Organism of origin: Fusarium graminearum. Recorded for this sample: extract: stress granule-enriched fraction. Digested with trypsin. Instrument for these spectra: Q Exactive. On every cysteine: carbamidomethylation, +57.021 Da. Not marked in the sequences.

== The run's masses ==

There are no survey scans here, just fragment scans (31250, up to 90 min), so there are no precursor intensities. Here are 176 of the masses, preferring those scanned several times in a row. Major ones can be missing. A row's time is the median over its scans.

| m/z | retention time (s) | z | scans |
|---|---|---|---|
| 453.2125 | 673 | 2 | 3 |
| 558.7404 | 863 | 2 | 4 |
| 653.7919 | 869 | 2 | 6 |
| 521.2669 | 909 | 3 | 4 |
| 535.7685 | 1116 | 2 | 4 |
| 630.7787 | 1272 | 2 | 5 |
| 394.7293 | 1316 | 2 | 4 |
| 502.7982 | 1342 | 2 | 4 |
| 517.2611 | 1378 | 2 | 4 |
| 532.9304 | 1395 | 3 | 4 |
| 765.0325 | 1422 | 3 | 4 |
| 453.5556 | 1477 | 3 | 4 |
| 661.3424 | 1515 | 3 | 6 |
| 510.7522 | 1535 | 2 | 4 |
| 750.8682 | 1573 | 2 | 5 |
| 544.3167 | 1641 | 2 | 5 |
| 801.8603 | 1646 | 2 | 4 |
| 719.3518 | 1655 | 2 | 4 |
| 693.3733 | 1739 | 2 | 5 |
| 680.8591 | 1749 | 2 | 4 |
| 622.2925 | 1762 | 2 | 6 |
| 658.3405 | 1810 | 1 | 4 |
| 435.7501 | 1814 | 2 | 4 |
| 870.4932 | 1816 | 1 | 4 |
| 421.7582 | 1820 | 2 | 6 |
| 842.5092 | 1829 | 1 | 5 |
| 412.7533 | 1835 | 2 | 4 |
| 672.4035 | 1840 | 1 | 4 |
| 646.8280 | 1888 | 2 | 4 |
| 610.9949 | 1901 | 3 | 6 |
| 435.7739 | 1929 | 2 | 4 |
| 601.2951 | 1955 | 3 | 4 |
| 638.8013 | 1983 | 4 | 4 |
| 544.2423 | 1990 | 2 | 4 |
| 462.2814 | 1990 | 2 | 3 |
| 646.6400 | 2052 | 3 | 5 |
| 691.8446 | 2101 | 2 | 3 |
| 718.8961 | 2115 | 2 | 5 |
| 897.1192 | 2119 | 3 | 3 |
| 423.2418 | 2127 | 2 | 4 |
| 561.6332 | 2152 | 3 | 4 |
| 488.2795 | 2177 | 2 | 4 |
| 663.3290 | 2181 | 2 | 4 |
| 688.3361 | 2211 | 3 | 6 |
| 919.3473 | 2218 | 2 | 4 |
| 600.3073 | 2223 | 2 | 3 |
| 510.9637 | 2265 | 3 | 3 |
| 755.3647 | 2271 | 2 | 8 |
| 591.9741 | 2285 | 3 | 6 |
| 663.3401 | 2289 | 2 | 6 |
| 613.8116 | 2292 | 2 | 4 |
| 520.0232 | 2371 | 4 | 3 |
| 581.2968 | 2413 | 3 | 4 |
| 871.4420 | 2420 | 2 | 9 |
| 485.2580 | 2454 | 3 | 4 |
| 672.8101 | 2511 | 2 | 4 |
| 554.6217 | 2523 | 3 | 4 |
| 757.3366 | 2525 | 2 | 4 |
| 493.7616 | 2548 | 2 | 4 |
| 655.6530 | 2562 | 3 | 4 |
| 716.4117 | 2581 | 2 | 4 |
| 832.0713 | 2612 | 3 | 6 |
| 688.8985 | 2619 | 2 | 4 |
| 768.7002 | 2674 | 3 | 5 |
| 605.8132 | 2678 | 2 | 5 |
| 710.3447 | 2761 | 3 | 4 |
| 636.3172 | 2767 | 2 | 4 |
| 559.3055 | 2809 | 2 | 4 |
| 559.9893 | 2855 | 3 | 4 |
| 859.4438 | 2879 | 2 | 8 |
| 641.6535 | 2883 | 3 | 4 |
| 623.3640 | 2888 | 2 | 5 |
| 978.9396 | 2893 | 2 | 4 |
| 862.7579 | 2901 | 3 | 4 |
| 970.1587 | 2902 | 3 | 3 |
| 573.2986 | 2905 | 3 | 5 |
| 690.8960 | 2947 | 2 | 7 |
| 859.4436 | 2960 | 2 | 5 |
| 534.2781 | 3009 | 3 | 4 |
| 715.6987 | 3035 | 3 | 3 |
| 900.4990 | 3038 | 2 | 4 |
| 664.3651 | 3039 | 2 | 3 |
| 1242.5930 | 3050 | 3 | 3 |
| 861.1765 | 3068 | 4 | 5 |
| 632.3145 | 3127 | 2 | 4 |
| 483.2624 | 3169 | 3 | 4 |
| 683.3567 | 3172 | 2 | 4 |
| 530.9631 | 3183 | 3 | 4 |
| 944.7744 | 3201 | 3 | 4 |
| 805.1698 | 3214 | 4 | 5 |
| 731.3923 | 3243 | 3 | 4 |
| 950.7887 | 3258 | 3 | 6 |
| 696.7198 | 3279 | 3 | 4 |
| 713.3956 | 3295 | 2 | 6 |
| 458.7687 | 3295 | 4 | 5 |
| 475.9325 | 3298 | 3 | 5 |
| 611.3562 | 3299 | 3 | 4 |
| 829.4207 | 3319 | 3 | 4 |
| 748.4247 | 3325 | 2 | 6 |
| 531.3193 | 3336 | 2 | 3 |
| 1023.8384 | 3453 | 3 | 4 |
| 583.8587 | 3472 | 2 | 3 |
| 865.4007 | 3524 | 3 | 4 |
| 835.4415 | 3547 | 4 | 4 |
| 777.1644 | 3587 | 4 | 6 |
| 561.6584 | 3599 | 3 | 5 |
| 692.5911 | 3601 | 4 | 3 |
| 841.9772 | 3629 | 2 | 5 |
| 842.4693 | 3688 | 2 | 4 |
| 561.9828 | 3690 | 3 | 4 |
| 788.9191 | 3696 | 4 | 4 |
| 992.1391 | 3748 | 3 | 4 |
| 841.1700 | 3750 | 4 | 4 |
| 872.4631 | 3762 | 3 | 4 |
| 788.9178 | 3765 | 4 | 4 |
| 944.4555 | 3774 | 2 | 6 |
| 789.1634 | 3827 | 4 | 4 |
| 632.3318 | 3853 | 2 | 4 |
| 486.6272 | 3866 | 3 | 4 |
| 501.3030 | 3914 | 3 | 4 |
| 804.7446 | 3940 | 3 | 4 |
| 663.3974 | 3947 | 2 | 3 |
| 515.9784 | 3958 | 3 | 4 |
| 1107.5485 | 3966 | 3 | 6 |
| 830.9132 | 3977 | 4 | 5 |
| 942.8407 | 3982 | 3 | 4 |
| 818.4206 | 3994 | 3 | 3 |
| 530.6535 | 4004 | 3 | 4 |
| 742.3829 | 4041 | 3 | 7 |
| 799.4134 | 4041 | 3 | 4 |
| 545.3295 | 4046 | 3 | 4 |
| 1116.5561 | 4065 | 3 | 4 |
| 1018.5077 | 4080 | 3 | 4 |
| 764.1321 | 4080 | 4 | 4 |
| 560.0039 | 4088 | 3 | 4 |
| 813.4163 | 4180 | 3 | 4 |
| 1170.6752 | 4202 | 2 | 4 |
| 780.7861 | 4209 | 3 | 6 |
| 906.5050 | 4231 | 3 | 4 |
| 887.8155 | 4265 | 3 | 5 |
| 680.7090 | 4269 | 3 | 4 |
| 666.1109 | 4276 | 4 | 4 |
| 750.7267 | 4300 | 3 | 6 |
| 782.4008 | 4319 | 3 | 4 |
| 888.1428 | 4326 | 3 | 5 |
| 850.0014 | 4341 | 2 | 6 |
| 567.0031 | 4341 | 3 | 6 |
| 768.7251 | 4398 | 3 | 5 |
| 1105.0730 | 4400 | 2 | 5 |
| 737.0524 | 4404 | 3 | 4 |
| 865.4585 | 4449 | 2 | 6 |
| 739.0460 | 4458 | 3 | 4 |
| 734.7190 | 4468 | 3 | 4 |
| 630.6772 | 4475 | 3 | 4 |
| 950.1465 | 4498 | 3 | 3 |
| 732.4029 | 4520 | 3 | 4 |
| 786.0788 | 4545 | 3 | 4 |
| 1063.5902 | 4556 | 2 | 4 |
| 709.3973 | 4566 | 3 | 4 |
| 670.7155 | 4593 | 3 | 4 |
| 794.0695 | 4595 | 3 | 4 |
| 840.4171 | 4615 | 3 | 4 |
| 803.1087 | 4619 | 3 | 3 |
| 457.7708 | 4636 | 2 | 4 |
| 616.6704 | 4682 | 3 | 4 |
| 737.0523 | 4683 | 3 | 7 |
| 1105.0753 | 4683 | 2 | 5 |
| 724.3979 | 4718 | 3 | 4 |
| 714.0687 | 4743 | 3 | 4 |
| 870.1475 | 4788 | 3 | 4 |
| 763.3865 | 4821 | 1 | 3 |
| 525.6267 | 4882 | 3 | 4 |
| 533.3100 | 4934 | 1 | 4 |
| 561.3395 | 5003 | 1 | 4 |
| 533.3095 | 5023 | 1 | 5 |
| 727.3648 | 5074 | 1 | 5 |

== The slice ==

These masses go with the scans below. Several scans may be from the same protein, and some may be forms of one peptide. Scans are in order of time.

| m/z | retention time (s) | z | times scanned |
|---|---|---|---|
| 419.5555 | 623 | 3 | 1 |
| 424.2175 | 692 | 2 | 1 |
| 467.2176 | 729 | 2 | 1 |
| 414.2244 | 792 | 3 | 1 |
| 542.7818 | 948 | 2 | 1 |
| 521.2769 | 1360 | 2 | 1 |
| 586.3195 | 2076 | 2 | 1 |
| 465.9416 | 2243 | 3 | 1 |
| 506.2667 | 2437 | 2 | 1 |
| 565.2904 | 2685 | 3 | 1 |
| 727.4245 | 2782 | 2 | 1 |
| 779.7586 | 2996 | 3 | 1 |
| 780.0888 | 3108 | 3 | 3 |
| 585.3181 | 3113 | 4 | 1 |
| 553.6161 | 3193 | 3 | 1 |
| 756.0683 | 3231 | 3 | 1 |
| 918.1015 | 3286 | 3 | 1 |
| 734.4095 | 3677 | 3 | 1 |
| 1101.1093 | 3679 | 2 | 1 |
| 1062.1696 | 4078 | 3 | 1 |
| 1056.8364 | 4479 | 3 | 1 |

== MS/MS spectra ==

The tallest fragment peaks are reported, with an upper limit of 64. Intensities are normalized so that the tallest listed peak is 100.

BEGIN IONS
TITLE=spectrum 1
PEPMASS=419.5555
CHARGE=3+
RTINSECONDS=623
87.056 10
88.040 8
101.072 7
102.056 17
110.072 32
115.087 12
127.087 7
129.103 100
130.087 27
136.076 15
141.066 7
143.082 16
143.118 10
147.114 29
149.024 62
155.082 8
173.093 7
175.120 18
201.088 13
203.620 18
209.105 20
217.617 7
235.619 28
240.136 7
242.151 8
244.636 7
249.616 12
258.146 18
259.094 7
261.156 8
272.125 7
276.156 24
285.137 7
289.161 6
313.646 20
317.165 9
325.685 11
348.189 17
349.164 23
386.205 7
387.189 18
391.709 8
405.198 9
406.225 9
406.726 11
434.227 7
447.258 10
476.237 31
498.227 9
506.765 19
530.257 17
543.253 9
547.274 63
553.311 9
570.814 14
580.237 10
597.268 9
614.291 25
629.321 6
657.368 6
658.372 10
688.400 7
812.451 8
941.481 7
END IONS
Suggested sequence: RM[Oxidation]GHAGAIVSGGK - firm
Source protein: Succinate--CoA ligase [ADP-forming] subunit alpha, mitochondrial (FUG_LOCUS511839, A0A4U9EPK1, Gibberella zeae)
Identified fragments:
m/z 110.072: immonium H
m/z 129.103: y1-18
m/z 130.087: y1-17
m/z 147.114: y1
m/z 242.151: internal-GAI
m/z 249.616: b4^2+
m/z 261.156: y3
m/z 285.137: b5^2+
m/z 313.646: b6^2+
m/z 348.189: y4
m/z 349.164: b7^2+
m/z 434.227: b4-64
m/z 447.258: y5
m/z 498.227: b4
m/z 688.400: y8

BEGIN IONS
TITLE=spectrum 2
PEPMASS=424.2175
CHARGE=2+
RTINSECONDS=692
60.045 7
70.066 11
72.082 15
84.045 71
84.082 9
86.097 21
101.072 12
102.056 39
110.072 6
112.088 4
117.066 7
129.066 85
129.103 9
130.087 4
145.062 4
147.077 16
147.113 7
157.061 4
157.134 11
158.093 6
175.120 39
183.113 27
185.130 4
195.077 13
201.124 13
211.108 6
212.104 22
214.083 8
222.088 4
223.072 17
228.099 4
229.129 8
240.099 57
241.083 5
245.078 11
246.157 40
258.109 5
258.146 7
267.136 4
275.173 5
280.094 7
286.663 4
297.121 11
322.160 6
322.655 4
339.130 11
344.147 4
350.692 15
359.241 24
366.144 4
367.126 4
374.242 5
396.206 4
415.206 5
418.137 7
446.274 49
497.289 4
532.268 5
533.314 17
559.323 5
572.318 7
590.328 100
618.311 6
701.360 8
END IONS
Suggested sequence: EQGSSLAR - firm
Source protein: Carbamoyl phosphate synthase arginine-specific small chain (FUG_LOCUS187934, A0A2H3FYK6, Gibberella zeae)
Identified fragments:
m/z 60.045: immonium S
m/z 84.045: immonium E-18
m/z 86.097: immonium L/I
m/z 101.072: immonium Q
m/z 102.056: a1
m/z 112.088: immonium R-17
m/z 117.066: internal-GS-28
m/z 145.062: internal-GS
m/z 157.134: internal-LA-28
m/z 158.093: y1-17
m/z 175.120: y1
m/z 183.113: internal-SL-18
m/z 185.130: internal-LA
m/z 201.124: internal-SL
m/z 229.129: y2-17
m/z 240.099: b2-18
m/z 241.083: b2-17
m/z 246.157: y2
m/z 258.109: b2
m/z 286.663: y6-18^2+
m/z 297.121: b3-18
m/z 350.692: y7-18^2+
m/z 359.241: y3
m/z 446.274: y4
m/z 572.318: y6-18
m/z 590.328: y6
m/z 701.360: y7-17

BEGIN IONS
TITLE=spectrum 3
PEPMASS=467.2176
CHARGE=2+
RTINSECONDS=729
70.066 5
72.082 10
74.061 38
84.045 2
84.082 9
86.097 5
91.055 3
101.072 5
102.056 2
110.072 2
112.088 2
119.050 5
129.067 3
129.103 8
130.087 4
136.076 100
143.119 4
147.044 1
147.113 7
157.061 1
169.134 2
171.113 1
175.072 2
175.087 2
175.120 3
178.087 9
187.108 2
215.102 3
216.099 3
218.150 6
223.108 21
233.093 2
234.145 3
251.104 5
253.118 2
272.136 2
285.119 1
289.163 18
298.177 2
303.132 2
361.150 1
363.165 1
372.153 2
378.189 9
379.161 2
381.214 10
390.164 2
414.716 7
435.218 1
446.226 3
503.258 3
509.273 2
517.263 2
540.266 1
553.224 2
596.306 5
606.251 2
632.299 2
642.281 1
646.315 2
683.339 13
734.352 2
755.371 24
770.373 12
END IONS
Suggested sequence: YSSSQYAK - firm
Source protein: Succinate--CoA ligase [ADP-forming] subunit alpha, mitochondrial (FUG_LOCUS511839, A0A4U9EPK1, Gibberella zeae)
Identified fragments:
m/z 84.045: immonium Q-17
m/z 84.082: immonium K-17
m/z 101.072: immonium Q
m/z 129.103: y1-18
m/z 130.087: y1-17
m/z 136.076: immonium Y
m/z 147.113: y1
m/z 157.061: internal-SS-18
m/z 175.072: internal-SS
m/z 216.099: internal-SQ
m/z 218.150: y2
m/z 223.108: a2
m/z 233.093: b2-18
m/z 251.104: b2
m/z 285.119: internal-SSQ-18
m/z 303.132: internal-SSQ
m/z 361.150: internal-SQY-18
m/z 363.165: internal-QYA
m/z 379.161: internal-SQY
m/z 381.214: y3
m/z 390.164: internal-SSSQ
m/z 509.273: y4
m/z 553.224: b5
m/z 596.306: y5
m/z 683.339: y6
m/z 770.373: y7

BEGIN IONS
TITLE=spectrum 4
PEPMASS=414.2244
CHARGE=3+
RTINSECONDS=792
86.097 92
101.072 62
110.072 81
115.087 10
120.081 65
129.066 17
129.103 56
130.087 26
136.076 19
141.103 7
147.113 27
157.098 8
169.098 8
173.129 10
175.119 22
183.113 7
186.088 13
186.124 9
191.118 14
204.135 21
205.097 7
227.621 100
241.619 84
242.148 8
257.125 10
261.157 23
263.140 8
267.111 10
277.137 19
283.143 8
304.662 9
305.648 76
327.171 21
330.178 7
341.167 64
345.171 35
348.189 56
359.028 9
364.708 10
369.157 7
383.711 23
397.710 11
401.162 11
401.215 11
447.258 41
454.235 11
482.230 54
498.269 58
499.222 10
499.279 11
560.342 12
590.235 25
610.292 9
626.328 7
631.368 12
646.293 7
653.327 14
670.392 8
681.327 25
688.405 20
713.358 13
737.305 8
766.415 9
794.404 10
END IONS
Against scan 1, the neutral mass is about 15.99 Da lighter. Shared peaks include scan 1's y1, y3, y4, y5 and y8. Moved by the same mass, divided by the ion's charge: scan 1's b4 to 482.230, b4^2+ to 241.619, b5^2+ to 277.137, b6^2+ to 305.648, b7^2+ to 341.167.
Suggested sequence: RMGHAGAIVSGGK - firm
Source protein: Succinate--CoA ligase [ADP-forming] subunit alpha, mitochondrial (FUG_LOCUS511839, A0A4U9EPK1, Gibberella zeae)
Identified fragments:
m/z 86.097: immonium L/I
m/z 101.072: internal-AG-28
m/z 110.072: immonium H
m/z 129.066: internal-AG
m/z 129.103: y1-18
m/z 130.087: y1-17
m/z 147.113: y1
m/z 186.124: y2-18
m/z 204.135: y2
m/z 241.619: b4^2+
m/z 261.157: y3
m/z 277.137: b5^2+
m/z 305.648: b6^2+
m/z 330.178: y4-18
m/z 341.167: b7^2+
m/z 345.171: b3
m/z 348.189: y4
m/z 397.710: b8^2+
m/z 447.258: y5
m/z 454.235: a4
m/z 482.230: b4
m/z 560.342: y6
m/z 610.292: b6
m/z 653.327: a7
m/z 670.392: y8-18
m/z 681.327: b7
m/z 688.405: y8
m/z 766.415: a8
m/z 794.404: b8

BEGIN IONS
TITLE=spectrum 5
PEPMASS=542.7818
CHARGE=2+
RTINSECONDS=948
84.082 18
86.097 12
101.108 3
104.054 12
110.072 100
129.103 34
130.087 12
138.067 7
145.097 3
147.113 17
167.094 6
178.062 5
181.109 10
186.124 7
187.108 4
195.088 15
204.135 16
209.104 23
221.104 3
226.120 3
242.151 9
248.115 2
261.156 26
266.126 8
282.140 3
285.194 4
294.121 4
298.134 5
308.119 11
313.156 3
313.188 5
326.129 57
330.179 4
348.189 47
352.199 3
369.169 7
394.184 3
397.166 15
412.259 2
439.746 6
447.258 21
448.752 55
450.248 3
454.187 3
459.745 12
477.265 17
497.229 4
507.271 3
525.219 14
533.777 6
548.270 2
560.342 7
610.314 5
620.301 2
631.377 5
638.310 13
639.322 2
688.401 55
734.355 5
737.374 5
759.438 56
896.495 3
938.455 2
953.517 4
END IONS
Relative to scan 4, the neutral mass is about 156.10 Da lighter. Shared peaks include that scan's y1, y2, y3, y4, y5, y6 and y8. Shifted by that mass: scan 4's b4 to 326.129 (b3 here), b6 to 454.187 (b5 here), b8 to 638.310 (b7 here).
Suggested sequence: MGHAGAIVSGGK - firm
Source protein: Succinate--CoA ligase [ADP-forming] subunit alpha, mitochondrial (FUG_LOCUS511839, A0A4U9EPK1, Gibberella zeae)
Identified fragments:
m/z 84.082: immonium K-17
m/z 86.097: immonium L/I
m/z 101.108: immonium K
m/z 104.054: immonium M
m/z 110.072: immonium H
m/z 129.103: y1-18
m/z 130.087: y1-17
m/z 147.113: y1
m/z 167.094: internal-GH-28
m/z 181.109: internal-HA-28
m/z 186.124: y2-18
m/z 187.108: y2-17
m/z 195.088: internal-GH
m/z 204.135: y2
m/z 209.104: internal-HA
m/z 242.151: internal-GAI
m/z 261.156: y3
m/z 266.126: internal-GHA
m/z 298.134: a3
m/z 308.119: b3-18
m/z 313.188: internal-AGAI
m/z 326.129: b3
m/z 330.179: y4-18
m/z 348.189: y4
m/z 369.169: a4
m/z 397.166: b4
m/z 439.746: y10-18^2+
m/z 447.258: y5
m/z 448.752: y10^2+
m/z 454.187: b5
m/z 477.265: y11^2+
m/z 533.777: p-18^2+
m/z 560.342: y6
m/z 610.314: a7
m/z 620.301: b7-18
m/z 631.377: y7
m/z 638.310: b7
m/z 688.401: y8
m/z 737.374: b8
m/z 759.438: y9
m/z 896.495: y10
m/z 938.455: b11
m/z 953.517: y11

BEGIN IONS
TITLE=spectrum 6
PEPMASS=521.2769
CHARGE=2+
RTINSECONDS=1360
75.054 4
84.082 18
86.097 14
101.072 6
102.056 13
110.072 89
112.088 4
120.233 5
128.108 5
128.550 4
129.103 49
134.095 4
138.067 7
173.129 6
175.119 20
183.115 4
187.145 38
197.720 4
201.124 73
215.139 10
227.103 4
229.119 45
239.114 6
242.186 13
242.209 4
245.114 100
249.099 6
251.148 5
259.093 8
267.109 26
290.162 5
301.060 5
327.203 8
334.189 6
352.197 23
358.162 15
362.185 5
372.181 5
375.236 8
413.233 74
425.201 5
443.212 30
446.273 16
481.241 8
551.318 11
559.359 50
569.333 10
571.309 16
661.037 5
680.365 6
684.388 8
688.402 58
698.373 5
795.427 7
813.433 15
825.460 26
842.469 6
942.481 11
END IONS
Suggested sequence: unknown
Some peaks fit a peptide that may have been co-isolated: TLHEIATVR (2+, m/z 520.30): y1 175.119, b2 215.139, b3 352.197, y3 375.236, y4 446.273, b4 481.241, y5 559.359, y6 688.402, y7 825.460

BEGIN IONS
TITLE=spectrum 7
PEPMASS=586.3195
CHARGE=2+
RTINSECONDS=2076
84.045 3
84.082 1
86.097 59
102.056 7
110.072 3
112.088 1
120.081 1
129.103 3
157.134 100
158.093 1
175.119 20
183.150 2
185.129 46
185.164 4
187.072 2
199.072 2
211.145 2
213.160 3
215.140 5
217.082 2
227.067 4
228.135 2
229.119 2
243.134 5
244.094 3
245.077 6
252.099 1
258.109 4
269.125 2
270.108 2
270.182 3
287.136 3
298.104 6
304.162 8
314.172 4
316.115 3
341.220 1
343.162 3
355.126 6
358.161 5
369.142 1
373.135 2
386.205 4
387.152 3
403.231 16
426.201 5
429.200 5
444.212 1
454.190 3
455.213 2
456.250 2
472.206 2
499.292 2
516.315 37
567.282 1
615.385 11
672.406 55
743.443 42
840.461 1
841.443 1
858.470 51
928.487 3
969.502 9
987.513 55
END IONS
Suggested sequence: ALEDAGVIVER - firm
Source protein: Succinate--CoA ligase [ADP-forming] subunit alpha, mitochondrial (FUG_LOCUS511839, A0A4U9EPK1, Gibberella zeae)
Identified fragments:
m/z 84.045: immonium E-18
m/z 86.097: immonium L/I
m/z 102.056: immonium E
m/z 112.088: immonium R-17
m/z 157.134: a2
m/z 158.093: y1-17
m/z 175.119: y1
m/z 185.129: b2
m/z 185.164: internal-VI-28
m/z 187.072: internal-DA
m/z 213.160: internal-VI
m/z 215.140: internal-LE-28
m/z 217.082: internal-ED-28
m/z 227.067: internal-ED-18
m/z 228.135: internal-AGV
m/z 229.119: internal-VE
m/z 243.134: internal-LE
m/z 244.094: internal-DAG
m/z 245.077: internal-ED
m/z 270.182: internal-GVI
m/z 287.136: y2-17
m/z 298.104: internal-EDA-18
m/z 304.162: y2
m/z 314.172: b3
m/z 316.115: internal-EDA
m/z 341.220: internal-AGVI
m/z 343.162: internal-DAGV
m/z 358.161: internal-LED
m/z 373.135: internal-EDAG
m/z 386.205: y3-17
m/z 403.231: y3
m/z 429.200: b4
m/z 499.292: y4-17
m/z 516.315: y4
m/z 615.385: y5
m/z 672.406: y6
m/z 743.443: y7
m/z 840.461: y8-18
m/z 841.443: y8-17
m/z 858.470: y8
m/z 969.502: y9-18
m/z 987.513: y9

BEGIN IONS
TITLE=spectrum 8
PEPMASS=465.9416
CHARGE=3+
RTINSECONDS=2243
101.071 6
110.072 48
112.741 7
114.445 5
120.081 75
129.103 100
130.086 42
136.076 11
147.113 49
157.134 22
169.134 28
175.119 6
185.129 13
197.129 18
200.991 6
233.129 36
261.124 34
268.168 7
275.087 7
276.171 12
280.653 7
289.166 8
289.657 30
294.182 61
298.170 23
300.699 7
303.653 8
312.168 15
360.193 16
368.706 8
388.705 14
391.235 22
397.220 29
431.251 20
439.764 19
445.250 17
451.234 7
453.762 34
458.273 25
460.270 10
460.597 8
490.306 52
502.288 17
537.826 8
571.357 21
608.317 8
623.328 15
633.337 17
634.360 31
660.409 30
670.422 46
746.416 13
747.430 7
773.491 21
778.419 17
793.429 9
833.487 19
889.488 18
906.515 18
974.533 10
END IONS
Suggested sequence: KAGQTHLGLPVFK - firm
Source protein: Succinate--CoA ligase [ADP-forming] subunit alpha, mitochondrial (FUG_LOCUS511839, A0A4U9EPK1, Gibberella zeae)
Identified fragments:
m/z 101.071: immonium Q
m/z 110.072: immonium H
m/z 120.081: immonium F
m/z 129.103: y1-18
m/z 130.086: y1-17
m/z 147.113: y1
m/z 197.129: y3^2+
m/z 268.168: internal-GLP
m/z 276.171: y2-18
m/z 294.182: y2
m/z 303.653: b6-17^2+
m/z 312.168: b6^2+
m/z 360.193: b7-17^2+
m/z 368.706: b7^2+
m/z 388.705: b8-17^2+
m/z 397.220: b8^2+
m/z 445.250: b9-17^2+
m/z 453.762: b9^2+
m/z 460.270: p-17^3+
m/z 490.306: y4
m/z 502.288: b10^2+
m/z 623.328: b6
m/z 634.360: y12^2+
m/z 660.409: y6
m/z 773.491: y7
m/z 793.429: b8
m/z 889.488: b9-17
m/z 906.515: b9

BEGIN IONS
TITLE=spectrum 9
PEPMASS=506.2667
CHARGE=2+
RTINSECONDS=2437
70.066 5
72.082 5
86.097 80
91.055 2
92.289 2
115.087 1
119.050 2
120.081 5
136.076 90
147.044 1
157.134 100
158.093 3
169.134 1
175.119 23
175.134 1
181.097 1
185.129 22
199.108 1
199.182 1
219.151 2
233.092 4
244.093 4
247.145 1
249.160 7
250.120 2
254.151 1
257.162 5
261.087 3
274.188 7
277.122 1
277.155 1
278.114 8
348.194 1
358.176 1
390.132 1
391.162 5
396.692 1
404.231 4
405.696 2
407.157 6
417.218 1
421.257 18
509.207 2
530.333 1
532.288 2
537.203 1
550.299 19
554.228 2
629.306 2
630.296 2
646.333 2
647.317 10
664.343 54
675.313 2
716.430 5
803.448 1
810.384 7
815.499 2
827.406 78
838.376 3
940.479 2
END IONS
Suggested sequence: ALYNEFVR - firm
Source protein: Succinate--CoA ligase [ADP-forming] subunit alpha, mitochondrial (FUG_LOCUS511839, A0A4U9EPK1, Gibberella zeae)
Identified fragments:
m/z 72.082: immonium V
m/z 86.097: immonium L/I
m/z 120.081: immonium F
m/z 136.076: immonium Y
m/z 157.134: a2
m/z 158.093: y1-17
m/z 175.119: y1
m/z 185.129: b2
m/z 219.151: internal-FV-28
m/z 244.093: internal-NE
m/z 247.145: internal-FV
m/z 249.160: internal-LY-28
m/z 250.120: internal-YN-28
m/z 257.162: y2-17
m/z 274.188: y2
m/z 277.155: internal-LY
m/z 278.114: internal-YN
m/z 348.194: b3
m/z 391.162: internal-NEF
m/z 404.231: y3-17
m/z 405.696: y6-17^2+
m/z 407.157: internal-YNE
m/z 421.257: y3
m/z 532.288: y4-18
m/z 550.299: y4
m/z 554.228: internal-YNEF
m/z 646.333: y5-18
m/z 647.317: y5-17
m/z 664.343: y5
m/z 810.384: y6-17
m/z 827.406: y6

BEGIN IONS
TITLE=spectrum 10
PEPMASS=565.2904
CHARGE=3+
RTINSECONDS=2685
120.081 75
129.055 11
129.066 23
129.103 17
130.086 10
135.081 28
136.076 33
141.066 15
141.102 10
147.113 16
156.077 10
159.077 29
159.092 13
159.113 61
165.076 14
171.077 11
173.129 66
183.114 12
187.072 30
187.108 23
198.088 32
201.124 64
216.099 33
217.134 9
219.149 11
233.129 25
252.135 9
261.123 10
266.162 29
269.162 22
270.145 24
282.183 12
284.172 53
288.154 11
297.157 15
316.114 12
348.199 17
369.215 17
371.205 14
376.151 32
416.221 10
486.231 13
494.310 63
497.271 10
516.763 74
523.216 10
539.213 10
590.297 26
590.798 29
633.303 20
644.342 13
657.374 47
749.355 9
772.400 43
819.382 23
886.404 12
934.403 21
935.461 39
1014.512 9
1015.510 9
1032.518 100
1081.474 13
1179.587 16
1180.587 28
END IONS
Suggested sequence: GASVTVFPYDYPIHK - firm
Source protein: Carbamoyl phosphate synthase arginine-specific small chain (FUG_LOCUS187934, A0A2H3FYK6, Gibberella zeae)
Identified fragments:
m/z 120.081: immonium F
m/z 129.066: b2
m/z 129.103: y1-18
m/z 130.086: y1-17
m/z 136.076: immonium Y
m/z 141.066: internal-AS-18
m/z 147.113: y1
m/z 159.077: internal-AS
m/z 159.113: internal-SV-28
m/z 173.129: internal-VT-28
m/z 183.114: internal-VT-18
m/z 187.108: internal-SV
m/z 198.088: b3-18
m/z 201.124: internal-VT
m/z 216.099: b3
m/z 233.129: internal-PY-28
m/z 261.123: internal-PY
m/z 266.162: y2-18
m/z 270.145: internal-SVT-18
m/z 284.172: y2
m/z 288.154: internal-SVT
m/z 297.157: b4-18
m/z 376.151: internal-PYD
m/z 494.310: y4
m/z 497.271: b6-18
m/z 516.763: y8^2+
m/z 539.213: internal-PYDY
m/z 590.297: y9^2+
m/z 590.798: y9^2+ 13C
m/z 644.342: b7-18
m/z 657.374: y5
m/z 749.355: internal-PYDYPI
m/z 772.400: y6
m/z 935.461: y7
m/z 1014.512: y8-18
m/z 1015.510: y8-18 13C
m/z 1032.518: y8
m/z 1179.587: y9

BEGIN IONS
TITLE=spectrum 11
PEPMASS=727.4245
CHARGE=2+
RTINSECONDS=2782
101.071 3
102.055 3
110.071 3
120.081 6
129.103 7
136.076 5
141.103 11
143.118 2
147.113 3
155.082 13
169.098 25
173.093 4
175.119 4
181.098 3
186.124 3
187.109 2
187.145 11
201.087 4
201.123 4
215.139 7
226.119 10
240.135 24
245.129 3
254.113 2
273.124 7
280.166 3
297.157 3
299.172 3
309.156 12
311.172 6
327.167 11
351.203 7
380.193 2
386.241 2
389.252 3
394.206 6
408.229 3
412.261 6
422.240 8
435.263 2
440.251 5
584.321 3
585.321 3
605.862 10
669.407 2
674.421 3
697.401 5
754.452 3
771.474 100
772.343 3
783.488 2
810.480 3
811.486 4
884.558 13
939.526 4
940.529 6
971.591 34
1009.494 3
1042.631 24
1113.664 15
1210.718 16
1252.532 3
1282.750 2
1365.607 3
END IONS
Suggested sequence: ATAPAASLPATLTIR - firm
Source protein: Carbamoyl phosphate synthase arginine-specific small chain (FUG_LOCUS187934, A0A2H3FYK6, Gibberella zeae)
Identified fragments:
m/z 141.103: internal-AP-28
m/z 155.082: b2-18
m/z 169.098: internal-AP
m/z 173.093: b2
m/z 175.119: y1
m/z 187.145: internal-TL-28
m/z 201.123: internal-SL
m/z 215.139: internal-TL
m/z 226.119: b3-18
m/z 240.135: internal-APA
m/z 311.172: internal-APAA
m/z 327.167: internal-PAAS
m/z 386.241: y7^2+
m/z 389.252: y3
m/z 394.206: b5-18
m/z 440.251: internal-PAASL
m/z 605.862: y12^2+
m/z 674.421: y6
m/z 754.452: y7-17
m/z 771.474: y7
m/z 884.558: y8
m/z 971.591: y9
m/z 1042.631: y10
m/z 1113.664: y11
m/z 1210.718: y12

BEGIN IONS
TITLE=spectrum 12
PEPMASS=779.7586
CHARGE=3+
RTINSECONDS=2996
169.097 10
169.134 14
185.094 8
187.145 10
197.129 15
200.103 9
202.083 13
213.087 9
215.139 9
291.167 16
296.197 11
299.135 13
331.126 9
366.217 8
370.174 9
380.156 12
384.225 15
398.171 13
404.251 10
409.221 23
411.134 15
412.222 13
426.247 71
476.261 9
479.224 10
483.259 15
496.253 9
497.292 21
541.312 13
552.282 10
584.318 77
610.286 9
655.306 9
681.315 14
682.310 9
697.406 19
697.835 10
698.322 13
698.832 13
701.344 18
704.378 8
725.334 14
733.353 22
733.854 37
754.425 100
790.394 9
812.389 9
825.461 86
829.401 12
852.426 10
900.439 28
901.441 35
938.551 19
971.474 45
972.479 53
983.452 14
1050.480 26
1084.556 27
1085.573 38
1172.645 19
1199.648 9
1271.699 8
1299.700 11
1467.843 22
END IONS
Suggested sequence: QANTVNGGKPVVSFIAGISAPPGR - good
Source protein: Succinate--CoA ligase [ADP-forming] subunit alpha, mitochondrial (FUG_LOCUS511839, A0A4U9EPK1, Gibberella zeae)
Identified fragments:
m/z 169.097: internal-AP
m/z 169.134: internal-PV-28
m/z 197.129: internal-PV
m/z 200.103: b2
m/z 296.197: internal-PVV
m/z 398.171: b4-17
m/z 409.221: y4-17
m/z 426.247: y4
m/z 496.253: b5-18
m/z 497.292: y5
m/z 584.318: y6
m/z 697.406: y7
m/z 725.334: b8-17
m/z 754.425: y8
m/z 825.461: y9
m/z 852.426: b9-18
m/z 938.551: y10
m/z 1172.645: y12
m/z 1467.843: y15

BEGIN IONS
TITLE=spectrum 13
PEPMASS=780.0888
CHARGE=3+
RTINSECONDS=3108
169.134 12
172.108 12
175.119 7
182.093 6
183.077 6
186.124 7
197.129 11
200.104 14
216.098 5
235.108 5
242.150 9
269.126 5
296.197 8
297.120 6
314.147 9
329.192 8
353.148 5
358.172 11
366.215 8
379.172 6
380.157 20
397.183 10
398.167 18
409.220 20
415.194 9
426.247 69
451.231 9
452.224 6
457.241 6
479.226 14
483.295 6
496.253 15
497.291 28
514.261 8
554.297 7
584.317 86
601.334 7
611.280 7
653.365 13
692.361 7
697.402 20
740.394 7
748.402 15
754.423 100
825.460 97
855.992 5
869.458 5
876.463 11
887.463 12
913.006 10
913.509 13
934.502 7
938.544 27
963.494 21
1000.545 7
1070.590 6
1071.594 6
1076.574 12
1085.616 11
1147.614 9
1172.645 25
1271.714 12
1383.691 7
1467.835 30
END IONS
Relative to scan 12, the neutral mass is about 0.99 Da heavier. The peaks in common include that scan's y4, y6, y7, y8, y9, y10, y12 and y15.
Suggested sequence: QANTVN[Deamidated]GGKPVVSFIAGISAPPGR - tentative
Source protein: Succinate--CoA ligase [ADP-forming] subunit alpha, mitochondrial (FUG_LOCUS511839, A0A4U9EPK1, Gibberella zeae), if the peptide is right
Identified fragments:
m/z 169.134: internal-PV-28
m/z 172.108: a2
m/z 175.119: y1
m/z 182.093: b2-18
m/z 183.077: b2-17
m/z 186.124: internal-GK
m/z 197.129: internal-PV
m/z 200.104: b2
m/z 216.098: internal-NT
m/z 235.108: internal-SF
m/z 242.150: internal-IAG
m/z 296.197: internal-PVV
m/z 297.120: b3-17
m/z 314.147: b3
m/z 329.192: y3
m/z 358.172: internal-N[Deamidated]GGK
m/z 397.183: b4-18
m/z 398.167: b4-17
m/z 409.220: y4-17
m/z 415.194: b4
m/z 426.247: y4
m/z 496.253: b5-18
m/z 514.261: b5
m/z 584.317: y6
m/z 611.280: b6-18
m/z 697.402: y7
m/z 748.402: b15-18^2+
m/z 754.423: y8
m/z 825.460: y9
m/z 869.458: b18-17^2+
m/z 913.006: y19^2+
m/z 913.509: y19^2+ 13C
m/z 938.544: y10
m/z 1085.616: y11
m/z 1172.645: y12
m/z 1271.714: y13
m/z 1383.691: b14-17
m/z 1467.835: y15

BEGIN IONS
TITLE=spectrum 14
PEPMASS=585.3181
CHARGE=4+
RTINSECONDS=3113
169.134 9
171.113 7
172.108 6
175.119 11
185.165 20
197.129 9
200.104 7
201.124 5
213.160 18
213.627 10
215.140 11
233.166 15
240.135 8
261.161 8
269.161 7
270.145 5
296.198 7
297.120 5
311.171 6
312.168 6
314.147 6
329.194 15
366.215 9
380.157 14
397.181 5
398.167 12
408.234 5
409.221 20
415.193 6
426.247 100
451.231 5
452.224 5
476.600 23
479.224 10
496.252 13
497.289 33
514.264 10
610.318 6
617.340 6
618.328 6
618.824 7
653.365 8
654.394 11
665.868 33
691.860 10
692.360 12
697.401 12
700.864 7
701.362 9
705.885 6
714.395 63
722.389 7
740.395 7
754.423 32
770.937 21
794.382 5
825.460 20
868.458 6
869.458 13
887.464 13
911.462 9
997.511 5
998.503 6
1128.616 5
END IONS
Relative to scan 12, this peptide measures about 0.99 Da heavier. The peaks in common include that scan's b2, y4, y5, y7, y8 and y9.
Suggested sequence: QANTVN[Deamidated]GGKPVVSFIAGISAPPGR - fair
Source protein: Succinate--CoA ligase [ADP-forming] subunit alpha, mitochondrial (FUG_LOCUS511839, A0A4U9EPK1, Gibberella zeae), if the peptide is right
Identified fragments:
m/z 169.134: internal-PV-28
m/z 171.113: internal-GI
m/z 172.108: a2
m/z 175.119: y1
m/z 197.129: internal-PV
m/z 200.104: b2
m/z 201.124: internal-TV
m/z 213.627: y4^2+
m/z 233.166: internal-FI-28
m/z 261.161: internal-FI
m/z 296.198: internal-PVV
m/z 297.120: b3-17
m/z 312.168: y3-17
m/z 314.147: b3
m/z 329.194: y3
m/z 397.181: b4-18
m/z 398.167: b4-17
m/z 408.234: y4-18
m/z 409.221: y4-17
m/z 415.193: b4
m/z 426.247: y4
m/z 496.252: b5-18
m/z 497.289: y5
m/z 514.264: b5
m/z 618.328: b13-18^2+
m/z 618.824: b13-18^2+ 13C
m/z 691.860: b14-18^2+
m/z 692.360: b14-18^2+ 13C
m/z 697.401: y7
m/z 700.864: b14^2+
m/z 701.362: b14^2+ 13C
m/z 754.423: y8
m/z 825.460: y9
m/z 869.458: b18-17^2+

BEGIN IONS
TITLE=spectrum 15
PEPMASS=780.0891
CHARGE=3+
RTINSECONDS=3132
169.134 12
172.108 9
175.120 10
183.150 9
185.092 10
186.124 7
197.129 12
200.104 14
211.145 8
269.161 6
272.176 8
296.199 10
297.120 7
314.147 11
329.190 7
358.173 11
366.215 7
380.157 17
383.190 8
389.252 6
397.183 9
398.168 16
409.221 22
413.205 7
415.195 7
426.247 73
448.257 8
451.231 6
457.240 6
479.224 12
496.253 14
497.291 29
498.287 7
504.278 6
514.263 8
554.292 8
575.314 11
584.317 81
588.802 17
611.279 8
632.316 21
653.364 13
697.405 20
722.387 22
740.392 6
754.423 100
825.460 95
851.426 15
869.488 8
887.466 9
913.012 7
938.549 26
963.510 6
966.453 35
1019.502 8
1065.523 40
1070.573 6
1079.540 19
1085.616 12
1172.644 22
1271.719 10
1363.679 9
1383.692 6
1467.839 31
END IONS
Against scan 12, this peptide measures about 0.99 Da heavier. Shared peaks include scan 12's y5, y6, y7, y8, y9, y10, y12 and y15.
Suggested sequence: QANTVN[Deamidated]GGKPVVSFIAGISAPPGR - fair
Source protein: Succinate--CoA ligase [ADP-forming] subunit alpha, mitochondrial (FUG_LOCUS511839, A0A4U9EPK1, Gibberella zeae), if the peptide is right
Identified fragments:
m/z 169.134: internal-PV-28
m/z 172.108: a2
m/z 175.120: y1
m/z 186.124: internal-GK
m/z 197.129: internal-PV
m/z 200.104: b2
m/z 296.199: internal-PVV
m/z 297.120: b3-17
m/z 314.147: b3
m/z 329.190: y3
m/z 358.173: internal-N[Deamidated]GGK
m/z 397.183: b4-18
m/z 398.168: b4-17
m/z 409.221: y4-17
m/z 415.195: b4
m/z 426.247: y4
m/z 496.253: b5-18
m/z 497.291: y5
m/z 514.263: b5
m/z 584.317: y6
m/z 611.279: b6-18
m/z 697.405: y7
m/z 754.423: y8
m/z 825.460: y9
m/z 913.012: y19^2+
m/z 938.549: y10
m/z 1085.616: y11
m/z 1172.644: y12
m/z 1271.719: y13
m/z 1383.692: b14-17
m/z 1467.839: y15

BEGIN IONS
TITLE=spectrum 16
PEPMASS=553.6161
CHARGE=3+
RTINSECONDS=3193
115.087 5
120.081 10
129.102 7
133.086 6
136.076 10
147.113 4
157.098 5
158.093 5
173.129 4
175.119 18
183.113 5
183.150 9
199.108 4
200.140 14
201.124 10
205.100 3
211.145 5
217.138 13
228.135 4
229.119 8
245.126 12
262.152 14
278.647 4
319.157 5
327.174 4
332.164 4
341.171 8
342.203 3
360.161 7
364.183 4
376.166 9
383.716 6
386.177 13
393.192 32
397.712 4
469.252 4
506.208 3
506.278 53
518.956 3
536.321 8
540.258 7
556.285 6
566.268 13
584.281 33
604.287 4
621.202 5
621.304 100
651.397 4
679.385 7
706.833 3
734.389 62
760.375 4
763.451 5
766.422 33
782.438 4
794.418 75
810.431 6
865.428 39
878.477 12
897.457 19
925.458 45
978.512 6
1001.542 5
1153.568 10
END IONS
Suggested sequence: DNRPTPLMLDIMSR - firm
Source protein: Carbamoyl phosphate synthase arginine-specific small chain (FUG_LOCUS187934, A0A2H3FYK6, Gibberella zeae)
Identified fragments:
m/z 158.093: y1-17
m/z 175.119: y1
m/z 183.150: internal-PL-28
m/z 199.108: internal-PT
m/z 201.124: internal-LD-28
m/z 211.145: internal-PL
m/z 229.119: internal-LD
m/z 245.126: y2-17
m/z 262.152: y2
m/z 332.164: b6-18^2+
m/z 341.171: b6^2+
m/z 342.203: internal-LDI
m/z 360.161: internal-MLD
m/z 376.166: y3-17
m/z 386.177: b3
m/z 393.192: y3
m/z 397.712: b7^2+
m/z 469.252: internal-NRPT
m/z 506.278: y4
m/z 556.285: a5
m/z 566.268: b5-18
m/z 584.281: b5
m/z 621.304: y5
m/z 734.389: y6
m/z 766.422: a7
m/z 794.418: b7
m/z 865.428: y7
m/z 897.457: a8
m/z 925.458: b8
m/z 978.512: y8
m/z 1153.568: b10

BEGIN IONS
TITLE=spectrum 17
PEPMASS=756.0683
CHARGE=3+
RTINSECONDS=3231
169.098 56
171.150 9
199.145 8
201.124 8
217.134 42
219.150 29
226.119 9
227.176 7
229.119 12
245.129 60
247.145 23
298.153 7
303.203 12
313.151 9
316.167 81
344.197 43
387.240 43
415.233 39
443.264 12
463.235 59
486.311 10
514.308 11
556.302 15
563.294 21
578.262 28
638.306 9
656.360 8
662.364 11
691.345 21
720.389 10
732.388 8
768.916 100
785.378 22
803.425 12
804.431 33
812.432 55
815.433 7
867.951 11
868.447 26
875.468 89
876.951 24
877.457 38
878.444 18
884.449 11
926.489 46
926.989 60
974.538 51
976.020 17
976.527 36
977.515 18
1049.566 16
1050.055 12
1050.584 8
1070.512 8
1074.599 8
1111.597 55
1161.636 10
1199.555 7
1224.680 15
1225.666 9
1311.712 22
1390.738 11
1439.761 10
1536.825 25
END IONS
Suggested sequence: APFVVESPGASLHVALIDCGVK - firm
Source protein: Carbamoyl phosphate synthase arginine-specific small chain (FUG_LOCUS187934, A0A2H3FYK6, Gibberella zeae)
Identified fragments:
m/z 169.098: b2
m/z 171.150: internal-VV-28
m/z 199.145: internal-VV
m/z 201.124: internal-SL
m/z 217.134: internal-PF-28
m/z 219.150: internal-FV-28
m/z 226.119: internal-PGA
m/z 227.176: internal-LI
m/z 229.119: internal-VE
m/z 245.129: internal-PF
m/z 247.145: internal-FV
m/z 298.153: b3-18
m/z 303.203: y3
m/z 313.151: internal-SPGA
m/z 316.167: b3
m/z 344.197: internal-PFV
m/z 387.240: a4
m/z 415.233: b4
m/z 443.264: internal-PFVV
m/z 463.235: y4
m/z 486.311: a5
m/z 514.308: b5
m/z 556.302: y10^2+
m/z 563.294: internal-PGASLH
m/z 578.262: y5
m/z 656.360: y12^2+
m/z 691.345: y6
m/z 720.389: y14^2+
m/z 732.388: y21^3+
m/z 768.916: y15^2+
m/z 803.425: y16-18^2+
m/z 804.431: y7
m/z 812.432: y16^2+
m/z 867.951: y17-18^2+
m/z 868.447: y17-17^2+
m/z 875.468: y8
m/z 876.951: y17^2+
m/z 877.457: y17^2+ 13C
m/z 884.449: b9
m/z 926.489: y18^2+
m/z 926.989: y18^2+ 13C
m/z 974.538: y9
m/z 976.020: y19^2+
m/z 976.527: y19^2+ 13C
m/z 1049.566: y20^2+
m/z 1111.597: y10
m/z 1224.680: y11
m/z 1311.712: y12
m/z 1439.761: y14
m/z 1536.825: y15

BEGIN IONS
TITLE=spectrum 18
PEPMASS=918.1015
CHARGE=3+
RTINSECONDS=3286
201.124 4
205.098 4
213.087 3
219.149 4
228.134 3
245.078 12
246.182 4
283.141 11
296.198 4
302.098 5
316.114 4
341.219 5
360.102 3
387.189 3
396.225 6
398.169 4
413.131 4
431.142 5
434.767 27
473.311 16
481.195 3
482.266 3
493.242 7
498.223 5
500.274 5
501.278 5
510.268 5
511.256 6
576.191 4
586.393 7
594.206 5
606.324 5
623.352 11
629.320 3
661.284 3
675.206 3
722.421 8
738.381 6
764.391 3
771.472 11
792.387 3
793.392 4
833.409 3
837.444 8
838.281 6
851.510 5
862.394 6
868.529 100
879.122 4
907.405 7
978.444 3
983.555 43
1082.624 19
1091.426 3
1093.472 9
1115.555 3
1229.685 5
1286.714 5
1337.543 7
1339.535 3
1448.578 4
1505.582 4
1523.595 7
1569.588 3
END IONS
Suggested sequence: ISIGEEYDADEDEGFVDPGQINLVK - firm
Source protein: Carbamoyl phosphate synthase arginine-specific small chain (FUG_LOCUS187934, A0A2H3FYK6, Gibberella zeae)
Identified fragments:
m/z 201.124: b2
m/z 205.098: internal-GF
m/z 213.087: internal-DP
m/z 228.134: internal-IN
m/z 245.078: internal-DE
m/z 246.182: y2
m/z 283.141: internal-PGQ
m/z 296.198: b3-18
m/z 302.098: internal-DAD
m/z 316.114: internal-GEE
m/z 341.219: internal-INL
m/z 360.102: internal-DED
m/z 387.189: internal-SIGE
m/z 396.225: internal-PGQI
m/z 398.169: internal-DPGQ
m/z 431.142: internal-DADE
m/z 434.767: y8^2+
m/z 473.311: y4
m/z 482.266: b5-18
m/z 500.274: b5
m/z 510.268: internal-PGQIN
m/z 586.393: y5
m/z 623.352: internal-PGQINL
m/z 629.320: b6
m/z 771.472: y7
m/z 792.387: b7
m/z 851.510: y8-17
m/z 868.529: y8
m/z 907.405: b8
m/z 978.444: b9
m/z 983.555: y9
m/z 1082.624: y10
m/z 1093.472: b10
m/z 1229.685: y11
m/z 1286.714: y12
m/z 1337.543: b12
m/z 1448.578: b13-18
m/z 1505.582: b14-18
m/z 1523.595: b14

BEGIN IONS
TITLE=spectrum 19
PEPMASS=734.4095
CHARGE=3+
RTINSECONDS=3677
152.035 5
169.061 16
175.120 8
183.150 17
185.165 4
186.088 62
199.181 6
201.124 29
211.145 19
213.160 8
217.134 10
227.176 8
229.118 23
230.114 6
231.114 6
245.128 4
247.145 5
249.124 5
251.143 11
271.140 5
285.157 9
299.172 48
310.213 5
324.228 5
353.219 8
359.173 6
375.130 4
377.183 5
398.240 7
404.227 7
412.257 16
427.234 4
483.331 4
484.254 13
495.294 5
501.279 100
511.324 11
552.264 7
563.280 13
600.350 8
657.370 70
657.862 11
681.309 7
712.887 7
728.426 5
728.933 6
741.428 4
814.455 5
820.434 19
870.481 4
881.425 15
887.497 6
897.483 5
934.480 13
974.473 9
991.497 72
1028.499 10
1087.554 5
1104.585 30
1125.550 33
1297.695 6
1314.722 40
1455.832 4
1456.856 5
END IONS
Suggested sequence: GQILVFTQPLIGNYGVPSAAR - firm
Source protein: Carbamoyl phosphate synthase arginine-specific small chain (FUG_LOCUS187934, A0A2H3FYK6, Gibberella zeae)
Identified fragments:
m/z 169.061: b2-17
m/z 175.120: y1
m/z 183.150: internal-PL-28
m/z 185.165: internal-LV-28
m/z 186.088: b2
m/z 199.181: internal-IL-28
m/z 211.145: internal-PL
m/z 213.160: internal-LV
m/z 227.176: internal-IL
m/z 230.114: internal-TQ
m/z 231.114: internal-FT-18
m/z 247.145: internal-VF
m/z 249.124: internal-FT
m/z 251.143: y5^2+
m/z 285.157: internal-IGN
m/z 299.172: b3
m/z 324.228: internal-PLI
m/z 359.173: internal-FTQ-18
m/z 377.183: internal-FTQ
m/z 398.240: internal-LIGN
m/z 404.227: y4
m/z 412.257: b4
m/z 483.331: a5
m/z 484.254: y5-17
m/z 495.294: internal-PLIGN
m/z 501.279: y5
m/z 511.324: b5
m/z 600.350: y6
m/z 657.370: y7
m/z 657.862: y13^2+
m/z 712.887: y14-18^2+
m/z 741.428: b7-18
m/z 820.434: y8
m/z 870.481: b8-17
m/z 887.497: b8
m/z 934.480: y9
m/z 974.473: y10-17
m/z 991.497: y10
m/z 1087.554: y11-17
m/z 1104.585: y11
m/z 1297.695: y13-17
m/z 1314.722: y13
Looks chimeric with: DIIPFSIEFEEK (2+, m/z 733.87): b2 229.118, y4 552.264, y5 681.309, y7 881.425, y8 1028.499, y9 1125.550

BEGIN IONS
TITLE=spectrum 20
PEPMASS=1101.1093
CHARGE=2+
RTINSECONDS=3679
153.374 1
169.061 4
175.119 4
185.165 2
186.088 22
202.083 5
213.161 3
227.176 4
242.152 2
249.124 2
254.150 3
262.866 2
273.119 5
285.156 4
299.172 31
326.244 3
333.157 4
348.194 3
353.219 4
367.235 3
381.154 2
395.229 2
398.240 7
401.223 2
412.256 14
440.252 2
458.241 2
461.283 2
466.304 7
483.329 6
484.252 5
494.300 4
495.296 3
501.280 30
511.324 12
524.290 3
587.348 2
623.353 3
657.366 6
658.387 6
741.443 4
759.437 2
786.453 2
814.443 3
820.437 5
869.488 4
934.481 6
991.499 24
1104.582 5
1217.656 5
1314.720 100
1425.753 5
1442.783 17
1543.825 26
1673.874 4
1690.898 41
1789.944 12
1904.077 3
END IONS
The same neutral mass as scan 19, at another charge and at about the same time. Shared peaks include that scan's y1, y5, y7, y8, y9, y10, y11 and y13.
Suggested sequence: GQILVFTQPLIGNYGVPSAAR - firm
Source protein: Carbamoyl phosphate synthase arginine-specific small chain (FUG_LOCUS187934, A0A2H3FYK6, Gibberella zeae)
Identified fragments:
m/z 169.061: b2-17
m/z 175.119: y1
m/z 185.165: internal-LV-28
m/z 186.088: b2
m/z 213.161: internal-LV
m/z 227.176: internal-IL
m/z 242.152: internal-QI
m/z 249.124: internal-FT
m/z 254.150: internal-GVP
m/z 285.156: internal-IGN
m/z 299.172: b3
m/z 326.244: internal-ILV
m/z 348.194: internal-VFT
m/z 395.229: b4-17
m/z 398.240: internal-LIGN
m/z 412.256: b4
m/z 440.252: internal-TQPL
m/z 483.329: a5
m/z 484.252: y5-17
m/z 494.300: b5-17
m/z 495.296: internal-PLIGN
m/z 501.280: y5
m/z 511.324: b5
m/z 657.366: y7
m/z 658.387: b6
m/z 759.437: b7
m/z 820.437: y8
m/z 869.488: b8-18
m/z 934.481: y9
m/z 991.499: y10
m/z 1104.582: y11
m/z 1217.656: y12
m/z 1314.720: y13
m/z 1425.753: y14-17
m/z 1442.783: y14
m/z 1543.825: y15
m/z 1673.874: y16-17
m/z 1690.898: y16

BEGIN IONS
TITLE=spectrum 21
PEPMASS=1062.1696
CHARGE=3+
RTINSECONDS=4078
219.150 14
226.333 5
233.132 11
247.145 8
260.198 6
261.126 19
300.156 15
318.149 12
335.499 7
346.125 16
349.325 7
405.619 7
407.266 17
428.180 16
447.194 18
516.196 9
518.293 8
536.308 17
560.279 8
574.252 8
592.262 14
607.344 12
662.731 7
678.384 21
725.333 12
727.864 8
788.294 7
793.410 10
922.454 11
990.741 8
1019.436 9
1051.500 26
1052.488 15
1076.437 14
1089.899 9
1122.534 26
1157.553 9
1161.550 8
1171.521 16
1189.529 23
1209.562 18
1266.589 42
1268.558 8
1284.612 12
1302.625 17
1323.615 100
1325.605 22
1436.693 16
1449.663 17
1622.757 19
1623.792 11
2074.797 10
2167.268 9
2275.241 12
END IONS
Suggested sequence: VFTEDPNTDGIIM[Oxidation]IGEIGGSAEEDAAEFLK - firm
Source protein: Succinate--CoA ligase [ADP-forming] subunit alpha, mitochondrial (FUG_LOCUS511839, A0A4U9EPK1, Gibberella zeae)
Identified fragments:
m/z 219.150: a2
m/z 233.132: internal-IM[Oxidation]-28
m/z 247.145: b2
m/z 260.198: y2
m/z 261.126: internal-IM[Oxidation]
m/z 300.156: internal-IGE
m/z 318.149: internal-M[Oxidation]IG
m/z 346.125: internal-TED
m/z 407.266: y3
m/z 428.180: internal-DPNT
m/z 447.194: internal-M[Oxidation]IGE
m/z 536.308: y4
m/z 574.252: b5-18
m/z 592.262: b5
m/z 607.344: y5
m/z 678.384: y6
m/z 793.410: y7
m/z 922.454: y8
m/z 1019.436: b9
m/z 1051.500: y9
m/z 1122.534: y10
m/z 1161.550: a11
m/z 1171.521: b11-18
m/z 1189.529: b11
m/z 1209.562: y11
m/z 1266.589: y12
m/z 1284.612: b12-18
m/z 1302.625: b12
m/z 1323.615: y13
m/z 1436.693: y14
m/z 1449.663: b13
m/z 1622.757: y16

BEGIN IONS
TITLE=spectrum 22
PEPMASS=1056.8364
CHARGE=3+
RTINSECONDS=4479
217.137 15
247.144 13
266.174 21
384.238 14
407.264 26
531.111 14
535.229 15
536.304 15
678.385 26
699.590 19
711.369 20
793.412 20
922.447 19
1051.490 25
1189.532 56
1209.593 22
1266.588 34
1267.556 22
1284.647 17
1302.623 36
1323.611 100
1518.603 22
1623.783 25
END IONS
Against scan 21, this peptide measures about 16.00 Da lighter. The peaks in common include that scan's y3, y4, y6, y7, y8, y9, y12 and y13.
Suggested sequence: VFTEDPNTDGIIMIGEIGGSAEEDAAEFLK - good
Source protein: Succinate--CoA ligase [ADP-forming] subunit alpha, mitochondrial (FUG_LOCUS511839, A0A4U9EPK1, Gibberella zeae)
Identified fragments:
m/z 247.144: b2
m/z 407.264: y3
m/z 536.304: y4
m/z 678.385: y6
m/z 793.412: y7
m/z 922.447: y8
m/z 1051.490: y9
m/z 1189.532: b11
m/z 1266.588: y12
m/z 1302.623: b12
m/z 1323.611: y13

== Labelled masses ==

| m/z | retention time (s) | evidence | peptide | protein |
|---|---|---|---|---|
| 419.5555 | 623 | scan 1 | RM[Oxidation]GHAGAIVSGGK | Succinate--CoA ligase [ADP-forming] subunit alpha, mitochondrial (A0A4U9EPK1) |
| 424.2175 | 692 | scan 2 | EQGSSLAR | Carbamoyl phosphate synthase arginine-specific small chain (A0A2H3FYK6) |
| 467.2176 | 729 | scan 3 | YSSSQYAK | Succinate--CoA ligase [ADP-forming] subunit alpha, mitochondrial (A0A4U9EPK1) |
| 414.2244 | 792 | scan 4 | RMGHAGAIVSGGK | Succinate--CoA ligase [ADP-forming] subunit alpha, mitochondrial (A0A4U9EPK1) |
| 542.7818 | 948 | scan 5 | MGHAGAIVSGGK | Succinate--CoA ligase [ADP-forming] subunit alpha, mitochondrial (A0A4U9EPK1) |
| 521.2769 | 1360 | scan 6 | unknown | - |
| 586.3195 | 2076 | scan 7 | ALEDAGVIVER | Succinate--CoA ligase [ADP-forming] subunit alpha, mitochondrial (A0A4U9EPK1) |
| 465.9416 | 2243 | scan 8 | KAGQTHLGLPVFK | Succinate--CoA ligase [ADP-forming] subunit alpha, mitochondrial (A0A4U9EPK1) |
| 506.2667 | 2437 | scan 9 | ALYNEFVR | Succinate--CoA ligase [ADP-forming] subunit alpha, mitochondrial (A0A4U9EPK1) |
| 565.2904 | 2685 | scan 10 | GASVTVFPYDYPIHK | Carbamoyl phosphate synthase arginine-specific small chain (A0A2H3FYK6) |
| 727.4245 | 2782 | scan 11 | ATAPAASLPATLTIR | Carbamoyl phosphate synthase arginine-specific small chain (A0A2H3FYK6) |
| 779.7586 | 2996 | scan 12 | QANTVNGGKPVVSFIAGISAPPGR | Succinate--CoA ligase [ADP-forming] subunit alpha, mitochondrial (A0A4U9EPK1) |
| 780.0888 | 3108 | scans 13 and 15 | QANTVN[Deamidated]GGKPVVSFIAGISAPPGR (uncertain) | Succinate--CoA ligase [ADP-forming] subunit alpha, mitochondrial (A0A4U9EPK1), if the peptide is right |
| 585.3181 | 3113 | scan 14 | QANTVN[Deamidated]GGKPVVSFIAGISAPPGR (uncertain) | Succinate--CoA ligase [ADP-forming] subunit alpha, mitochondrial (A0A4U9EPK1), if the peptide is right |
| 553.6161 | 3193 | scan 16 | DNRPTPLMLDIMSR | Carbamoyl phosphate synthase arginine-specific small chain (A0A2H3FYK6) |
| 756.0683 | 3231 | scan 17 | APFVVESPGASLHVALIDCGVK | Carbamoyl phosphate synthase arginine-specific small chain (A0A2H3FYK6) |
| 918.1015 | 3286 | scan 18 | ISIGEEYDADEDEGFVDPGQINLVK | Carbamoyl phosphate synthase arginine-specific small chain (A0A2H3FYK6) |
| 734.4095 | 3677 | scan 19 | GQILVFTQPLIGNYGVPSAAR | Carbamoyl phosphate synthase arginine-specific small chain (A0A2H3FYK6) |
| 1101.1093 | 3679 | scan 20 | GQILVFTQPLIGNYGVPSAAR | Carbamoyl phosphate synthase arginine-specific small chain (A0A2H3FYK6) |
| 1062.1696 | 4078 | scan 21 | VFTEDPNTDGIIM[Oxidation]IGEIGGSAEEDAAEFLK | Succinate--CoA ligase [ADP-forming] subunit alpha, mitochondrial (A0A4U9EPK1) |
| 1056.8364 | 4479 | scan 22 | VFTEDPNTDGIIMIGEIGGSAEEDAAEFLK | Succinate--CoA ligase [ADP-forming] subunit alpha, mitochondrial (A0A4U9EPK1) |

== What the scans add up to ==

- Scans 1, 3, 4, 5, 7, 8, 9, 12, 21 and 22: 8 peptides of Succinate--CoA ligase [ADP-forming] subunit alpha, mitochondrial (FUG_LOCUS511839, A0A4U9EPK1, Gibberella zeae). These scans cover residues 21-28, 73-85, 225-291, 300-310 and 318-325 of its 329 residues. Scans 13, 14 and 15 may belong here too.
- Scans 2, 10, 11, 16, 17, 18, 19 and 20: 7 peptides of Carbamoyl phosphate synthase arginine-specific small chain (FUG_LOCUS187934, A0A2H3FYK6, Gibberella zeae). These scans cover residues 49-63, 103-123, 186-218, 224-245, 256-270 and 429-442 of its 456 residues.